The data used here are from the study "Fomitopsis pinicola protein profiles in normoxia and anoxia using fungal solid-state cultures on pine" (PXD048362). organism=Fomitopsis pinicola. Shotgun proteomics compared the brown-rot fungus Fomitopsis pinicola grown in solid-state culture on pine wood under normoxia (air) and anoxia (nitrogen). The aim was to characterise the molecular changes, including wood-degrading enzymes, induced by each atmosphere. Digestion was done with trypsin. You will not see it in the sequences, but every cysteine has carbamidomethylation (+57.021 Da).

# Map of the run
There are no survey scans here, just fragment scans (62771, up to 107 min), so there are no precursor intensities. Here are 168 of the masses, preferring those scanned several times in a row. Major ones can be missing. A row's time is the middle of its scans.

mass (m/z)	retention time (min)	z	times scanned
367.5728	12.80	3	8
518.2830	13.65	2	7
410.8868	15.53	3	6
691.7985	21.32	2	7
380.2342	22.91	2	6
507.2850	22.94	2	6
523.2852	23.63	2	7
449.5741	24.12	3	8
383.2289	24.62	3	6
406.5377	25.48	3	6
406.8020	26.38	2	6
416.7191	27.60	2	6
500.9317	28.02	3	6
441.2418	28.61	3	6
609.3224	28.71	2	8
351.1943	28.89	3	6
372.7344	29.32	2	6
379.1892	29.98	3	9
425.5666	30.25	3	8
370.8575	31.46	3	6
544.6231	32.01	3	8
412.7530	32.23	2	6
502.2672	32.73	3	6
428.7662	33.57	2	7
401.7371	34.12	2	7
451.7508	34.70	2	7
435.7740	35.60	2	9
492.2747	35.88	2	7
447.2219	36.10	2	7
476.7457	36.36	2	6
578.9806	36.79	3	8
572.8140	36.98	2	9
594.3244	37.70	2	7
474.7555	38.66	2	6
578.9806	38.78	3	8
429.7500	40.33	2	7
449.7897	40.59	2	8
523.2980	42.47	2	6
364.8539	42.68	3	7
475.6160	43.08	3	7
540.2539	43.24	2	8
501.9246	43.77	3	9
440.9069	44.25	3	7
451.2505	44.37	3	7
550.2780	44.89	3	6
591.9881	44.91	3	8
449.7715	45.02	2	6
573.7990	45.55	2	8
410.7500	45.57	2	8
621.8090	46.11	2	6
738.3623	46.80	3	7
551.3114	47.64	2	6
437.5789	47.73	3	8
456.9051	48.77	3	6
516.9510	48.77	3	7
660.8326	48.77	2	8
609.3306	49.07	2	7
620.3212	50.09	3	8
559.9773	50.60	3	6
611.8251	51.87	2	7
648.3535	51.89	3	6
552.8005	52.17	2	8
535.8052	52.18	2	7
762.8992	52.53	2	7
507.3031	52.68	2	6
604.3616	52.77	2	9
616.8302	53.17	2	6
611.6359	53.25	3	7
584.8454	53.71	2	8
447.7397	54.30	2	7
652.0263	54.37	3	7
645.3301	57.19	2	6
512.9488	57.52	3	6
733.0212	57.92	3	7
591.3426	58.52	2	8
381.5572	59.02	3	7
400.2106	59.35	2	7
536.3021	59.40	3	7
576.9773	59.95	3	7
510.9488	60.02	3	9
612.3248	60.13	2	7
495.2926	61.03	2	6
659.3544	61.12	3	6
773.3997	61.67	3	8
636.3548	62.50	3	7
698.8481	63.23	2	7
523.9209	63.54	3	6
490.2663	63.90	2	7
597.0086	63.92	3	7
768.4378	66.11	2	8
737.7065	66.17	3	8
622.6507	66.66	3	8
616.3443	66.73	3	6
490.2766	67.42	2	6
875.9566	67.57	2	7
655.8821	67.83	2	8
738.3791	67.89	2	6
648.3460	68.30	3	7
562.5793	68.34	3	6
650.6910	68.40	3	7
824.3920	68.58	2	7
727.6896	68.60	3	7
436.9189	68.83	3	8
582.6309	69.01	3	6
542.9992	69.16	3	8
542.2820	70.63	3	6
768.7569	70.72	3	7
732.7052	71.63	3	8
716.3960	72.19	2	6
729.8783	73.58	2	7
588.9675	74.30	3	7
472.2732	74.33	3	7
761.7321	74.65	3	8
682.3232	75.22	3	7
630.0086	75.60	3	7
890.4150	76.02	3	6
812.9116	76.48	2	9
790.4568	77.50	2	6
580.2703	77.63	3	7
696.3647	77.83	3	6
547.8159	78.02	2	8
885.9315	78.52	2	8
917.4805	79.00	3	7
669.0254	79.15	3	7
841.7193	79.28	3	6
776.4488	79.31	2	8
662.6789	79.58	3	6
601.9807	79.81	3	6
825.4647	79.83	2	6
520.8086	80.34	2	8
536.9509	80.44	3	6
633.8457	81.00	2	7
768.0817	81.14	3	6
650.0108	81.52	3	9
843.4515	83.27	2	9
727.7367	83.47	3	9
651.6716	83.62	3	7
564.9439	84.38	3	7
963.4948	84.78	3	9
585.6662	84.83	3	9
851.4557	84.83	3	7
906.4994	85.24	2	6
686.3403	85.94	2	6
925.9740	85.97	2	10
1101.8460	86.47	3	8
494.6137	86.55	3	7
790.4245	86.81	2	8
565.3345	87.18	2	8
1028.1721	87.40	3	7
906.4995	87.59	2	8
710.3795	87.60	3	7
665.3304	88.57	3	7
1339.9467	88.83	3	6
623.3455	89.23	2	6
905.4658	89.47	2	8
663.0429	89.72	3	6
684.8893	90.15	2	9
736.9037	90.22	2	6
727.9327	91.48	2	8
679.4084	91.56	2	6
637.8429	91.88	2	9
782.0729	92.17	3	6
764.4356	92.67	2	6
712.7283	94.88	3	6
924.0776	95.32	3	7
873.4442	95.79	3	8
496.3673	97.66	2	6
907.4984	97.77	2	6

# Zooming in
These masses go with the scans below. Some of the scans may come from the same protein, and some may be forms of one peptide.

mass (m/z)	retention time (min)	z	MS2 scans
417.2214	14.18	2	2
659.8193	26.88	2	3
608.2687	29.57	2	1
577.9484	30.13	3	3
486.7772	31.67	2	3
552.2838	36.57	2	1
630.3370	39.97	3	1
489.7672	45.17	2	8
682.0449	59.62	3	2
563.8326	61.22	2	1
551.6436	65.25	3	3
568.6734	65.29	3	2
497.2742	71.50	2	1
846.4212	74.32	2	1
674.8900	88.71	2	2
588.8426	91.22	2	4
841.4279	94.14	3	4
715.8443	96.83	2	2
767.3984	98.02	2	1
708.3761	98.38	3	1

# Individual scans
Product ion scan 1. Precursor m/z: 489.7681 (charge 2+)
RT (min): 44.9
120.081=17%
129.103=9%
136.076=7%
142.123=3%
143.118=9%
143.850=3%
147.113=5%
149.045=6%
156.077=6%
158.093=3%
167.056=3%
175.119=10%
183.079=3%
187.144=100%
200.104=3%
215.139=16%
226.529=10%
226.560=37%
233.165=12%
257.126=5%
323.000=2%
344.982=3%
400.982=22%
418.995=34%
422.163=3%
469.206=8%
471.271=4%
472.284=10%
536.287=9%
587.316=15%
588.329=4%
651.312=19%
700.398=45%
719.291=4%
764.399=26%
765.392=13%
Proposed peptide: TIIDLM(ox)TR (98%)
Protein: ATP-citrate synthase (DAEQUDRAFT_811794, A0A165Q2G3, Daedalea quercina)
Peak labels: y1-NH3 = 158.093 | y1 = 175.119 | a2 = 187.144 | b2 = 215.139 | y4 = 536.287 | y5-CH4SO = 587.316 | y5 = 651.312 | y6-CH4SO = 700.398 | y6 = 764.399

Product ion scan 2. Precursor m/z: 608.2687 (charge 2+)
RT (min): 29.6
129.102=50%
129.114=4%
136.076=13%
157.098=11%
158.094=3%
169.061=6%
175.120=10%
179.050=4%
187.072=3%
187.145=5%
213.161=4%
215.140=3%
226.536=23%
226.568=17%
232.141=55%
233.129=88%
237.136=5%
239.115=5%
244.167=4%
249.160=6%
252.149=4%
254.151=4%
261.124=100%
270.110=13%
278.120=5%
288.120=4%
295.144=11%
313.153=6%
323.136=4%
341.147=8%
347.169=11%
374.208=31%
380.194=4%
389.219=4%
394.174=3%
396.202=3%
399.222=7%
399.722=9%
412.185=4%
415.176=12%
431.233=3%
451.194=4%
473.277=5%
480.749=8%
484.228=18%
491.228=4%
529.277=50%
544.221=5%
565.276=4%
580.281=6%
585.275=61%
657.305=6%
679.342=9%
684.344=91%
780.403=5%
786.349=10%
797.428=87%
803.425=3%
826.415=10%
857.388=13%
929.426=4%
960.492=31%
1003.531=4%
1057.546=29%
Proposed peptide: EGTAAEIEHVC (90%)
Protein: Dienelactone hydrolase domain-containing protein (FOMPIDRAFT_154233, S8FST8, Fomitopsis schrenkii)
Peak labels: b2-H2O = 169.061 | y1 = 179.050 | b2 = 187.072 | b3-H2O = 270.110 | y2 = 278.120 | b3 = 288.120 | b4-H2O = 341.147 | b5-H2O = 412.185 | y3 = 415.176 | y4 = 544.221 | y5 = 657.305 | y6 = 786.349 | y7 = 857.388

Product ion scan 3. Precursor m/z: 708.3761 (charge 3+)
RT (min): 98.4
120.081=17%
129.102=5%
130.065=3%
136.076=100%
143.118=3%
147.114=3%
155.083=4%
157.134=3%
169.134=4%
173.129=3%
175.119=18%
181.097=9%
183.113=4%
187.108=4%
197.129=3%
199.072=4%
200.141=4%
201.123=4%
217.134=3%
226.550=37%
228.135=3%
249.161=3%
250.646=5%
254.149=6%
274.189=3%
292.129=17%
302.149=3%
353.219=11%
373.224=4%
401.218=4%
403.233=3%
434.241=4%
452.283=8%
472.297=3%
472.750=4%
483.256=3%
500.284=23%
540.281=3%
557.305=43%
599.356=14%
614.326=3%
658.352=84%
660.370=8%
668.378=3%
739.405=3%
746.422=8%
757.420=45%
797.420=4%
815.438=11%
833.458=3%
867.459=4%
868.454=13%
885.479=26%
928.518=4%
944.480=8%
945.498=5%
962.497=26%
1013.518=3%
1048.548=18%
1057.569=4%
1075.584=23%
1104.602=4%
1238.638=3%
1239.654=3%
Proposed peptide: FPGVVVFSEIYQVTGPVER (99%)
Protein: Dienelactone hydrolase domain-containing protein (FOMPIDRAFT_154233, S8FST8, Fomitopsis schrenkii)
Peak labels: F immonium = 120.081 | Y immonium = 136.076 | int PG = 155.083 | int PV-CO = 169.134 | int VT-CO = 173.129 | y1 = 175.119 | int VT-H2O = 183.113 | int PV = 197.129 | int QV-CO = 200.141 | int VT = 201.123 | a2 = 217.134 | int QV = 228.135 | y4 2+ = 250.646 | int PGV = 254.149 | int YQ = 292.129 | b3 = 302.149 | int PGVV = 353.219 | a4 = 373.224 | b4 = 401.218 | y3 = 403.233 | y8-H2O 2+ = 434.241 | y4-NH3 = 483.256 | b5 = 500.284 | y5-NH3 = 540.281 | y5 = 557.305 | b6 = 599.356 | y6 = 658.352 | y7-H2O = 739.405 | b7 = 746.422 | y7 = 757.420 | b8-H2O = 815.438 | b8 = 833.458 | y8-NH3 = 868.454 | y8 = 885.479 | b9-H2O = 944.480 | b9 = 962.497 | y9 = 1048.548 | b10-H2O = 1057.569 | b10 = 1075.584 | b11 = 1238.638

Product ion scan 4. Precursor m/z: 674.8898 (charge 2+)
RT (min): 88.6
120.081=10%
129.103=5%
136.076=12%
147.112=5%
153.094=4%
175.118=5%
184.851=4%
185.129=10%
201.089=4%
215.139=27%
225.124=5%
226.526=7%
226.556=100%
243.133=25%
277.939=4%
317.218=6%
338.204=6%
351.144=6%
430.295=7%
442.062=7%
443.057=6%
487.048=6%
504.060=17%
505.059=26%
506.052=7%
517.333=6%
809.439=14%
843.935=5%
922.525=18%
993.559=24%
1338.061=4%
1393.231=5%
Proposed peptide: ELIALYESIGIK (99%)
Protein: Transaldolase (DAEQUDRAFT_732303, A0A165LR29, Daedalea quercina)
Peak labels: y1-H2O = 129.103 | Y immonium = 136.076 | y1 = 147.112 | a2 = 215.139 | b2-H2O = 225.124 | b2 = 243.133 | y3 = 317.218 | b3-H2O = 338.204 | y5 = 517.333 | y7 = 809.439 | y8 = 922.525 | y9 = 993.559

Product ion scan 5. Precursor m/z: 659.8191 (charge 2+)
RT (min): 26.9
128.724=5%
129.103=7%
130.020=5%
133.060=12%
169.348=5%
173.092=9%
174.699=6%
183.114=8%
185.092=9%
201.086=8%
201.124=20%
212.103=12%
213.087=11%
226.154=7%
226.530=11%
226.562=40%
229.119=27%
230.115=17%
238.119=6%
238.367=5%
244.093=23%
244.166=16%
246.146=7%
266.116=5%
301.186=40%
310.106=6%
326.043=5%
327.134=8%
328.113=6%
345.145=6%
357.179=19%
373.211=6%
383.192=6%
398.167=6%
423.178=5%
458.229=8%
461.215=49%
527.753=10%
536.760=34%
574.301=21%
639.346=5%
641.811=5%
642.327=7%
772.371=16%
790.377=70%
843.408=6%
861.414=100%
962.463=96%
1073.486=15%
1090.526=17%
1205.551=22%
Proposed peptide: LDQTAESICGPK (99%)
Protein: ATP-citrate synthase (DAEQUDRAFT_811794, A0A165Q2G3, Daedalea quercina)
Peak labels: y1-H2O = 129.103 | int TA = 173.092 | int AE = 201.086 | a2 = 201.124 | int QT-H2O = 212.103 | y2-H2O = 226.154 | b2 = 229.119 | int QT = 230.115 | int DQ = 244.093 | y2 = 244.166 | y3 = 301.186 | b3 = 357.179 | b4 = 458.229 | y4 = 461.215 | y10-H2O 2+ = 536.760 | y5 = 574.301 | y7-H2O = 772.371 | y7 = 790.377 | y8-H2O = 843.408 | y8 = 861.414 | y9 = 962.463 | y10-NH3 = 1073.486 | y10 = 1090.526 | y11 = 1205.551

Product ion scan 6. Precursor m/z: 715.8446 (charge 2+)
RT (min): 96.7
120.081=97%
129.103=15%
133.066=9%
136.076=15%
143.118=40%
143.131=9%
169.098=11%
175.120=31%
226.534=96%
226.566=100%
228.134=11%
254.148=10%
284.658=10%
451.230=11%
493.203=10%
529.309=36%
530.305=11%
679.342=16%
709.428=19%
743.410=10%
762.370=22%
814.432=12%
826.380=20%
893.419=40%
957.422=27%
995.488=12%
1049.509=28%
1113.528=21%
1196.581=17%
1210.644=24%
Proposed peptide: GLFGVMM(ox)EVFER (95%)
Protein: Dienelactone hydrolase domain-containing protein (FOMPIDRAFT_154233, S8FST8, Fomitopsis schrenkii)
Peak labels: F immonium = 120.081 | a2 = 143.118 | y1 = 175.120 | y3 = 451.230 | y5 = 679.342 | y6 = 826.380 | y7-CH4SO = 893.419 | y7 = 957.422 | y9-CH4SO = 1049.509 | y10-CH4SO = 1196.581

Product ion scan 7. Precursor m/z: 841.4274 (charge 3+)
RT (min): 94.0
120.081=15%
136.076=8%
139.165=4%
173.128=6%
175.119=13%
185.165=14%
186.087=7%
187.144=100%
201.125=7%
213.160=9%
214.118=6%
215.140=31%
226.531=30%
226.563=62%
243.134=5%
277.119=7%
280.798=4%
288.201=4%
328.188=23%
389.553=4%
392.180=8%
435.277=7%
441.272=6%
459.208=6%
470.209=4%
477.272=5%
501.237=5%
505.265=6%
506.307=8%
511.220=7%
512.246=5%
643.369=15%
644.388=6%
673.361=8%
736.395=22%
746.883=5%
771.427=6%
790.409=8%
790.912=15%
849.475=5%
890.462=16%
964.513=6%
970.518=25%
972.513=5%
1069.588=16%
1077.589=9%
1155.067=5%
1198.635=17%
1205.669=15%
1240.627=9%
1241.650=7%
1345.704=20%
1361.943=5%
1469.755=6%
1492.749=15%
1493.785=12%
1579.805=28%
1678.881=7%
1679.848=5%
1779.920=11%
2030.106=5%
Proposed peptide: TLEDANVTVSFFEVQAQHAFIR (99%)
Protein: Dienelactone hydrolase domain-containing protein (FOMPIDRAFT_154233, S8FST8, Fomitopsis schrenkii)
Peak labels: F immonium = 120.081 | int VT-CO = 173.128 | y1 = 175.119 | int AN = 186.087 | a2 = 187.144 | int VT = 201.125 | int NV = 214.118 | b2 = 215.140 | int LE = 243.134 | int FE = 277.119 | y2 = 288.201 | y3 = 435.277 | b4 = 459.208 | y4 = 506.307 | int SFFE = 511.220 | y5 = 643.369 | y11 2+ = 673.361 | y12 2+ = 746.883 | y6 = 771.427 | y13 2+ = 790.409 | y15 2+ = 890.462 | y8 = 970.518 | y9 = 1069.588 | y10 = 1198.635 | y11 = 1345.704 | y12 = 1492.749 | y13 = 1579.805 | y14 = 1678.881 | y15 = 1779.920
Probably co-isolated: LVDLYLDIPYVETK/2 at m/z 840.96, with b2 = 213.160 | b3 = 328.188 | b4 = 441.272 | y7 = 849.475 | y9 = 1077.589

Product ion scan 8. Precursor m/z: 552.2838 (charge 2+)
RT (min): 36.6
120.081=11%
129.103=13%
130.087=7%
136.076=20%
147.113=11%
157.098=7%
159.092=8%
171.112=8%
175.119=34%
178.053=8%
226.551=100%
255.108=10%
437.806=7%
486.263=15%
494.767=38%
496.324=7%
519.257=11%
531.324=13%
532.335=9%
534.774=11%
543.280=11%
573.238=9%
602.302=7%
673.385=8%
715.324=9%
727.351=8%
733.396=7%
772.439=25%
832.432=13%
Proposed peptide: DRWDAALTR (99%)
Protein: Dienelactone hydrolase domain-containing protein (FOMPIDRAFT_154233, S8FST8, Fomitopsis schrenkii)
Peak labels: W immonium = 159.092 | y1 = 175.119 | b2-NH3 = 255.108 | y8-NH3 2+ = 486.263 | y8 2+ = 494.767 | y5 = 531.324 | parent-H2O 2+ = 543.280 | b4 = 573.238 | b6 = 715.324 | y7 = 832.432

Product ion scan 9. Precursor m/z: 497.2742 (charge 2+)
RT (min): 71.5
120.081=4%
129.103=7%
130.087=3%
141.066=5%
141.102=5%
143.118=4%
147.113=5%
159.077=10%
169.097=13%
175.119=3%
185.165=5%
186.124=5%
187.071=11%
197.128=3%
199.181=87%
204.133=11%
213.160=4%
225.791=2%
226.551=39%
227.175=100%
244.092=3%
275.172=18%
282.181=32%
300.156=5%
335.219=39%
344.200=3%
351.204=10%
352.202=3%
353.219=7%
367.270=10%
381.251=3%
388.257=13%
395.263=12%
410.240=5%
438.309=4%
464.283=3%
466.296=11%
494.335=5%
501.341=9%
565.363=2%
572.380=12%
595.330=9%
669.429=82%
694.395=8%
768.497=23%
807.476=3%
Proposed peptide: GELVMIFGK (90%)
Protein: Dienelactone hydrolase domain-containing protein (FOMPIDRAFT_154233, S8FST8, Fomitopsis schrenkii)
Peak labels: F immonium = 120.081 | y1-H2O = 129.103 | y1-NH3 = 130.087 | y1 = 147.113 | a2 = 159.077 | y2-H2O = 186.124 | b2 = 187.071 | y2 = 204.133 | b3 = 300.156 | y3 = 351.204 | y4 = 464.283 | y5 = 595.330 | y6 = 694.395 | y7 = 807.476
Probably co-isolated: LLVPALIAGK/2 at m/z 497.84, with b2 = 227.175 | y3 = 275.172 | y4 = 388.257 | b5 = 494.335 | y5 = 501.341 | y6 = 572.380 | y7 = 669.429 | y8 = 768.497

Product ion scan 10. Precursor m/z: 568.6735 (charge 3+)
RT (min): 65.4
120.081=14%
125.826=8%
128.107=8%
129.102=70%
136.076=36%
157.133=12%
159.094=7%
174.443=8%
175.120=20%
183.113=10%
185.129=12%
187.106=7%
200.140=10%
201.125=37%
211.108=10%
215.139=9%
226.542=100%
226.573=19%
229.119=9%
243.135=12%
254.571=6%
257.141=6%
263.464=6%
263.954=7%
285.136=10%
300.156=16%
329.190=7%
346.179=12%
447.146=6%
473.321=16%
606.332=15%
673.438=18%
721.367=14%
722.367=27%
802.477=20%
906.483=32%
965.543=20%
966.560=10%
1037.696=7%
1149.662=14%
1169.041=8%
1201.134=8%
Proposed peptide: AKELIALYESIGIKR (99%)
Protein: Transaldolase (DAEQUDRAFT_732303, A0A165LR29, Daedalea quercina)
Peak labels: Y immonium = 136.076 | y1 = 175.120 | b2-NH3 = 183.113 | b2 = 200.140 | y4 = 473.321 | y6 = 673.438 | y7 = 802.477 | y8 = 965.543 | y10 = 1149.662

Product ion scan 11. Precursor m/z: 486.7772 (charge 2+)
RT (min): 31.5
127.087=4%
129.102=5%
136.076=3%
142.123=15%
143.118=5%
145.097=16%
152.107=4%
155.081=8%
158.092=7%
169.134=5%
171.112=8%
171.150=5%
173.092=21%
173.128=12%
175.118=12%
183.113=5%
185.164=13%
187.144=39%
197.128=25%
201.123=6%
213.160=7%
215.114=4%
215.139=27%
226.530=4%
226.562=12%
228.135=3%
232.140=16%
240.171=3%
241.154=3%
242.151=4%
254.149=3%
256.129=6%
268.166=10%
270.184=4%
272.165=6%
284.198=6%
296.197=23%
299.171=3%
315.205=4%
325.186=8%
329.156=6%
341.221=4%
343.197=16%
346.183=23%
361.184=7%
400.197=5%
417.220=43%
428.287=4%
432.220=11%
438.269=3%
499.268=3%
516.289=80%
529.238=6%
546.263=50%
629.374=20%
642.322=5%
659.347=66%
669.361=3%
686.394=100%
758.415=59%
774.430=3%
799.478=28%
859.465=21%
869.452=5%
Proposed peptide: LTVLNAEGR (99%)
Protein: ATP-citrate synthase (DAEQUDRAFT_811794, A0A165Q2G3, Daedalea quercina)
Peak labels: y1-NH3 = 158.092 | y1 = 175.118 | a2 = 187.144 | b2-H2O = 197.128 | y2-NH3 = 215.114 | b2 = 215.139 | y2 = 232.140 | b3-H2O = 296.197 | int LNA = 299.171 | y3 = 361.184 | y4 = 432.220 | y5-NH3 = 529.238 | y5 = 546.263 | y6-NH3 = 642.322 | y6 = 659.347 | y7 = 758.415 | y8 = 859.465
Probably co-isolated: ATIGIVAGGGR/2 at m/z 486.29, with b2 = 173.092 | b4 = 343.197 | y4 = 346.183 | y5 = 417.220 | y6 = 516.289 | y7 = 629.374 | y8 = 686.394 | y9 = 799.478

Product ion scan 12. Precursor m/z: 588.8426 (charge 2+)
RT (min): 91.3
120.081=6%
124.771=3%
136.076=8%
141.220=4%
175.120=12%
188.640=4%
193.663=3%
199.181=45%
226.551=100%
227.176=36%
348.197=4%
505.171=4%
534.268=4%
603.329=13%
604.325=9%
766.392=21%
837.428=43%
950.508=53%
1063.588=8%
Proposed peptide: LLLAYWLER (99%)
Protein: ATP-citrate synthase (DAEQUDRAFT_811794, A0A165Q2G3, Daedalea quercina)
Peak labels: Y immonium = 136.076 | y1 = 175.120 | a2 = 199.181 | b2 = 227.176 | y4 = 603.329 | y5 = 766.392 | y6 = 837.428 | y7 = 950.508 | y8 = 1063.588

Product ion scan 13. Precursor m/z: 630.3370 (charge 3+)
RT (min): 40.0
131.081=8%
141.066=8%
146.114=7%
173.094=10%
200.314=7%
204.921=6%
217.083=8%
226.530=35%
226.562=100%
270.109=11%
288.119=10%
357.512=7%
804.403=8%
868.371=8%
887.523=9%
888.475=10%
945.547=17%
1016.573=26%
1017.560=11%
Proposed peptide: ASEAVSNTIATTTEPLRK (60%)
Protein: Mitochondrial import inner membrane translocase subunit TIM44 (FOMPIDRAFT_1121152, S8ECS0, Fomitopsis schrenkii), if the peptide is right
Peak labels: a2 = 131.081 | b2-H2O = 141.066 | b3-H2O = 270.109 | b3 = 288.119 | y8 = 945.547 | y9 = 1016.573

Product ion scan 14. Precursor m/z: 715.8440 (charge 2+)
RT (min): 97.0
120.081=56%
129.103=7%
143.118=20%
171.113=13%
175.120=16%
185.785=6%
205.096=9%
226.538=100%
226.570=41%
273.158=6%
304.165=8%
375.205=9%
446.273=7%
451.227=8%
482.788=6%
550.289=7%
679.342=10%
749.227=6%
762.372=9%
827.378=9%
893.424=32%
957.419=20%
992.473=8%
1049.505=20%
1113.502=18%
The same precursor as scan 6 and at about the same time. The peaks in common include that scan's y1, y3, y5 and y7.
Proposed peptide: GLFGVMM(ox)EVFER (50%) or GLFGVM(ox)MEVFER (50%)
Too few site-determining ions to place the modification firmly.
Protein: Dienelactone hydrolase domain-containing protein (FOMPIDRAFT_154233, S8FST8, Fomitopsis schrenkii)
Peak labels, taking the likeliest candidate: F immonium = 120.081 | a2 = 143.118 | b2 = 171.113 | y1 = 175.120 | int FG = 205.096 | y2 = 304.165 | b4 = 375.205 | y3 = 451.227 | y4 = 550.289 | y5 = 679.342 | y7-CH4SO = 893.424 | y7 = 957.419 | y9-CH4SO = 1049.505 | y9 = 1113.502

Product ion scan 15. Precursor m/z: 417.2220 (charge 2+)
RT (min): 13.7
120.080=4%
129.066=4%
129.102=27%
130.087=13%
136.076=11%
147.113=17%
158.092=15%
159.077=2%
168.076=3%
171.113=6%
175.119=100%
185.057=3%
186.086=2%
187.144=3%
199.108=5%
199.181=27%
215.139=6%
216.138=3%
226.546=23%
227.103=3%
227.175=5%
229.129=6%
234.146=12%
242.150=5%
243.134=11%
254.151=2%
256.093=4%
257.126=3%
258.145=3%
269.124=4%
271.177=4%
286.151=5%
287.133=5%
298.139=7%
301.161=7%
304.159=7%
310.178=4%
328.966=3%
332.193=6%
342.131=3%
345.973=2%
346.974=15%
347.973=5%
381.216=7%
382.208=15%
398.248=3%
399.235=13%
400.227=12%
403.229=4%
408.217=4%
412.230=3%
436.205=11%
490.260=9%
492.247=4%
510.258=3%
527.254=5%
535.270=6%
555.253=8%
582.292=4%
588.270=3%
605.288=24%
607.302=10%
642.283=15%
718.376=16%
Proposed peptide: QGLVSDSK (80%)
Protein: Mitochondrial import inner membrane translocase subunit TIM44 (FOMPIDRAFT_1121152, S8ECS0, Fomitopsis schrenkii), if the peptide is right
Peak labels: y1-H2O = 129.102 | y1-NH3 = 130.087 | y1 = 147.113 | a2 = 158.092 | b2-H2O = 168.076 | b2 = 186.086 | y2-H2O = 216.138 | y2 = 234.146 | a3 = 271.177 | b4-NH3 = 381.216 | parent-H2O 2+ = 408.217 | y4 = 436.205 | y5 = 535.270 | b6-H2O = 582.292

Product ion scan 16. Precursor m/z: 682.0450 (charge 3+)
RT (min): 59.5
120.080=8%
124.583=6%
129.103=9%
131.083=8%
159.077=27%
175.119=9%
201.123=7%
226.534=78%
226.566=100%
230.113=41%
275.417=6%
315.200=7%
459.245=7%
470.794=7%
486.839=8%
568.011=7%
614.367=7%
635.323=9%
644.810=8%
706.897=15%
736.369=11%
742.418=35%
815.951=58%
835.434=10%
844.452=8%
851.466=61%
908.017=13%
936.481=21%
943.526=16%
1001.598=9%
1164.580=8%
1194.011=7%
Proposed peptide: SAALAFAEITEKEVRPVGR (90%)
Protein: Vacuolar protein 8 (DAEQUDRAFT_728898, A0A165P1U0, Daedalea quercina)
Peak labels: F immonium = 120.080 | a2 = 131.083 | b2 = 159.077 | y1 = 175.119 | b3 = 230.113 | y8 2+ = 470.794 | y12 2+ = 706.897 | y13 2+ = 742.418 | y14 2+ = 815.951 | y15 2+ = 851.466 | y16 2+ = 908.017 | y17 2+ = 943.526

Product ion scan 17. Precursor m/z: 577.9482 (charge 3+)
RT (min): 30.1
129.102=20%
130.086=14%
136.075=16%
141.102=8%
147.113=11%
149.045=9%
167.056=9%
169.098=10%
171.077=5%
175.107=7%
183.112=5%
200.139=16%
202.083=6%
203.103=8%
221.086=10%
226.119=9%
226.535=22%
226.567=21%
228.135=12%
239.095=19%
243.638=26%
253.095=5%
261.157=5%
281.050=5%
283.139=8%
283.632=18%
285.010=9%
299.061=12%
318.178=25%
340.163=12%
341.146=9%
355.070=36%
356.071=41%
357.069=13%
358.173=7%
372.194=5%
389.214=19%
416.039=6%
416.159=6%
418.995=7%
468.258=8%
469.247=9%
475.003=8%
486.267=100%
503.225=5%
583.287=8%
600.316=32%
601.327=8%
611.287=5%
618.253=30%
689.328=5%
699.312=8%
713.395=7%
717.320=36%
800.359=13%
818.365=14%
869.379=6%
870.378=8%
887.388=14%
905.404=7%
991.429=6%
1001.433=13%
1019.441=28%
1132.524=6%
Proposed peptide: TTYHDVTSNLNPAGNK (99%)
Protein: Dienelactone hydrolase domain-containing protein (FOMPIDRAFT_154233, S8FST8, Fomitopsis schrenkii)
Peak labels: y1-H2O = 129.102 | y1-NH3 = 130.086 | Y immonium = 136.075 | int PA-CO = 141.102 | y1 = 147.113 | int PA = 169.098 | a2 = 175.107 | int NL-CO = 200.139 | int SN = 202.083 | b2 = 203.103 | int PAG = 226.119 | int NL = 228.135 | y5 2+ = 243.638 | int HD = 253.095 | y2 = 261.157 | int NPA = 283.139 | y3 = 318.178 | int NPAG = 340.163 | y4-NH3 = 372.194 | y4 = 389.214 | int YHD = 416.159 | y5-NH3 = 469.247 | y5 = 486.267 | b4 = 503.225 | y6-NH3 = 583.287 | y6 = 600.316 | b5 = 618.253 | a6 = 689.328 | b6-H2O = 699.312 | y7 = 713.395 | b6 = 717.320 | b7-H2O = 800.359 | b7 = 818.365 | b8-H2O = 887.388 | b8 = 905.404 | b9-H2O = 1001.433 | b9 = 1019.441 | b10 = 1132.524

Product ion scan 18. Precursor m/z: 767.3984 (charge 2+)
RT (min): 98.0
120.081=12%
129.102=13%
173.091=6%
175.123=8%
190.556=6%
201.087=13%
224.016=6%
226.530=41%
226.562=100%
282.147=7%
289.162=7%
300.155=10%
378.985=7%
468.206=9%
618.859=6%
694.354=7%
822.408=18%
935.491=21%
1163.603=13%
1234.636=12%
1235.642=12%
Proposed peptide: EAVADLLQYLENR (99%)
Protein: Vacuolar protein 8 (DAEQUDRAFT_728898, A0A165P1U0, Daedalea quercina)
Peak labels: a2 = 173.091 | b2 = 201.087 | b3-H2O = 282.147 | y2 = 289.162 | b3 = 300.155 | b5-H2O = 468.206 | y5 = 694.354 | y6 = 822.408 | y7 = 935.491 | y9 = 1163.603 | y10 = 1234.636 | y10 iso1 = 1235.642

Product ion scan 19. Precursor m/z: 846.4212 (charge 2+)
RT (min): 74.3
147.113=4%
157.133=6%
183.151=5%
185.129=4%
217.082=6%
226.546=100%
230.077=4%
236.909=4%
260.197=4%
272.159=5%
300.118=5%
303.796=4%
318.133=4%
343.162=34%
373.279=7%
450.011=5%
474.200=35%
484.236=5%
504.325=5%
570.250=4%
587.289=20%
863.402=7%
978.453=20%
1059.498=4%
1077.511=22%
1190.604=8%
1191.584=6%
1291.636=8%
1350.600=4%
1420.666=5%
Proposed peptide: ALSETIVDALDDSGSAK (95%)
Protein: Mitochondrial import inner membrane translocase subunit TIM44 (FOMPIDRAFT_1121152, S8ECS0, Fomitopsis schrenkii)
Peak labels: y1 = 147.113 | a2 = 157.133 | b2 = 185.129 | b3 = 272.159 | int SET-H2O = 300.118 | int SET = 318.133 | b5-H2O = 484.236 | y12-NH3 2+ = 587.289 | y9 = 863.402 | y10 = 978.453 | y11-H2O = 1059.498 | y11 = 1077.511 | y12 = 1190.604 | y13 = 1291.636 | y14 = 1420.666

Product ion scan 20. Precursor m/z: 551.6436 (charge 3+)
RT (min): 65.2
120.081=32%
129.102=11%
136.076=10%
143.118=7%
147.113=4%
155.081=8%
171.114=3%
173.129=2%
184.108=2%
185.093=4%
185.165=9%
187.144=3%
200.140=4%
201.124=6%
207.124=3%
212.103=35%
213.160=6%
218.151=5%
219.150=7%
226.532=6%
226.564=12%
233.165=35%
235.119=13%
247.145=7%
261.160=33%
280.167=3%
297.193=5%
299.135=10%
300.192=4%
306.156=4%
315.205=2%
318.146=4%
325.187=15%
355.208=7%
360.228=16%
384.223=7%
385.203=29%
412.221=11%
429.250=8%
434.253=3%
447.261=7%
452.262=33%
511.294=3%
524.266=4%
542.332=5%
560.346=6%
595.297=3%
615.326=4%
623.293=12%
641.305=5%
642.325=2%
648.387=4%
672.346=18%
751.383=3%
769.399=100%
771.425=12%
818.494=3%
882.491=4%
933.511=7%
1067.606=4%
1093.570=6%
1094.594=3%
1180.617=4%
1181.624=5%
Proposed peptide: IFVISPNIPGYPHAK (99%)
Protein: Dienelactone hydrolase domain-containing protein (FOMPIDRAFT_154233, S8FST8, Fomitopsis schrenkii)
Peak labels: F immonium = 120.081 | y1-H2O = 129.102 | Y immonium = 136.076 | y1 = 147.113 | int PG = 155.081 | int PN-CO = 184.108 | int SP = 185.093 | int VI-CO = 185.165 | y2-H2O = 200.140 | y2-NH3 = 201.124 | int PH-CO = 207.124 | int PN = 212.103 | int VI = 213.160 | y2 = 218.151 | int FV-CO = 219.150 | a2 = 233.165 | int PH = 235.119 | int FV = 247.145 | b2 = 261.160 | int SPN = 299.135 | int VIS = 300.192 | int PHA = 306.156 | int PGY = 318.146 | int PNI = 325.187 | y3 = 355.208 | b3 = 360.228 | y7 2+ = 385.203 | int ISPN = 412.221 | y4-H2O = 434.253 | int FVIS = 447.261 | y4 = 452.262 | b5-H2O = 542.332 | b5 = 560.346 | y5 = 615.326 | int PGYPHA = 623.293 | int PNIPGY = 642.325 | y6 = 672.346 | y7 = 769.399 | y8 = 882.491 | y10 = 1093.570 | y11 = 1180.617 | y11 iso1 = 1181.624

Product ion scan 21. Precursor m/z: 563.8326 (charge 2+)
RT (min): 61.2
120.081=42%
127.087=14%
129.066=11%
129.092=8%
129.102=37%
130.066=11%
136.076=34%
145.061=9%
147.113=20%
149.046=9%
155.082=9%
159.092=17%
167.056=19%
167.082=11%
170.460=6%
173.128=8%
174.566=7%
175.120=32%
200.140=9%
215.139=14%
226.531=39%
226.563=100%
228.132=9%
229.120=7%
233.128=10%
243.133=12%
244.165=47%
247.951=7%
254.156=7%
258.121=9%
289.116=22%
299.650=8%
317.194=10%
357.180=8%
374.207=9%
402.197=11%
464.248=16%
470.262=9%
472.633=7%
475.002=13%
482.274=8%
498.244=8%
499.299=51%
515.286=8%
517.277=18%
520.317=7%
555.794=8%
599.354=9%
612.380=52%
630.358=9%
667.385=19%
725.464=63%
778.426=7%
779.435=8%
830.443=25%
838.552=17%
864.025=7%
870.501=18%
Proposed peptide: SSNLLIPNIR (99%)
Protein: Vacuolar protein 8 (DAEQUDRAFT_728898, A0A165P1U0, Daedalea quercina)
Peak labels: y1 = 175.120 | b3 = 289.116 | a4 = 374.207 | b4 = 402.197 | y4-NH3 = 482.274 | y4 = 499.299 | b5 = 515.286 | y9 2+ = 520.317 | y5 = 612.380 | y6 = 725.464 | y7 = 838.552

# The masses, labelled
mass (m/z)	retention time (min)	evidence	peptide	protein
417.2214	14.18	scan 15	QGLVSDSK (uncertain)	Mitochondrial import inner membrane translocase subunit TIM44 (S8ECS0), if the peptide is right
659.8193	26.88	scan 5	LDQTAESICGPK	ATP-citrate synthase (A0A165Q2G3)
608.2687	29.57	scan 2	EGTAAEIEHVC	Dienelactone hydrolase domain-containing protein (S8FST8)
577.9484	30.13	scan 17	TTYHDVTSNLNPAGNK	Dienelactone hydrolase domain-containing protein (S8FST8)
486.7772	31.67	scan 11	LTVLNAEGR	ATP-citrate synthase (A0A165Q2G3)
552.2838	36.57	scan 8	DRWDAALTR	Dienelactone hydrolase domain-containing protein (S8FST8)
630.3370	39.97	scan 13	ASEAVSNTIATTTEPLRK (uncertain)	Mitochondrial import inner membrane translocase subunit TIM44 (S8ECS0), if the peptide is right
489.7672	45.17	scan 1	TIIDLM(ox)TR	ATP-citrate synthase (A0A165Q2G3)
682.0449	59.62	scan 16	SAALAFAEITEKEVRPVGR	Vacuolar protein 8 (A0A165P1U0)
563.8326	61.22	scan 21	SSNLLIPNIR	Vacuolar protein 8 (A0A165P1U0)
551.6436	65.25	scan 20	IFVISPNIPGYPHAK	Dienelactone hydrolase domain-containing protein (S8FST8)
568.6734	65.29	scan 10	AKELIALYESIGIKR	Transaldolase (A0A165LR29)
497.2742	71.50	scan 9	GELVMIFGK	Dienelactone hydrolase domain-containing protein (S8FST8)
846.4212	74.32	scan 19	ALSETIVDALDDSGSAK	Mitochondrial import inner membrane translocase subunit TIM44 (S8ECS0)
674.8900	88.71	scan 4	ELIALYESIGIK	Transaldolase (A0A165LR29)
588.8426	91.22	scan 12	LLLAYWLER	ATP-citrate synthase (A0A165Q2G3)
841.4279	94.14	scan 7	TLEDANVTVSFFEVQAQHAFIR	Dienelactone hydrolase domain-containing protein (S8FST8)
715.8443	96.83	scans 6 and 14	GLFGVMM(ox)EVFER	Dienelactone hydrolase domain-containing protein (S8FST8)
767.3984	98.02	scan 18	EAVADLLQYLENR	Vacuolar protein 8 (A0A165P1U0)
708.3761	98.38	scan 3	FPGVVVFSEIYQVTGPVER	Dienelactone hydrolase domain-containing protein (S8FST8)

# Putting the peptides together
- Scans 1, 5, 11 and 12: 4 peptides of ATP-citrate synthase (DAEQUDRAFT_811794, A0A165Q2G3, Daedalea quercina). These scans cover residues 13-21, 242-253, 315-323 and 371-378 of its 1153 residues.
- Scans 2, 3, 6, 7, 8, 9, 14, 17 and 20: 8 peptides of Dienelactone hydrolase domain-containing protein (FOMPIDRAFT_154233, S8FST8, Fomitopsis schrenkii). These scans cover residues 5-20, 23-56, 184-192, 208-229, 235-255 and 265-275 of its 275 residues.
- Scans 4 and 10: 2 peptides of Transaldolase (DAEQUDRAFT_732303, A0A165LR29, Daedalea quercina). These scans cover residues 113-127 of its 326 residues.
- Scans 16, 18 and 21: 3 peptides of Vacuolar protein 8 (DAEQUDRAFT_728898, A0A165P1U0, Daedalea quercina). These scans cover residues 30-42, 70-88 and 514-523 of its 622 residues.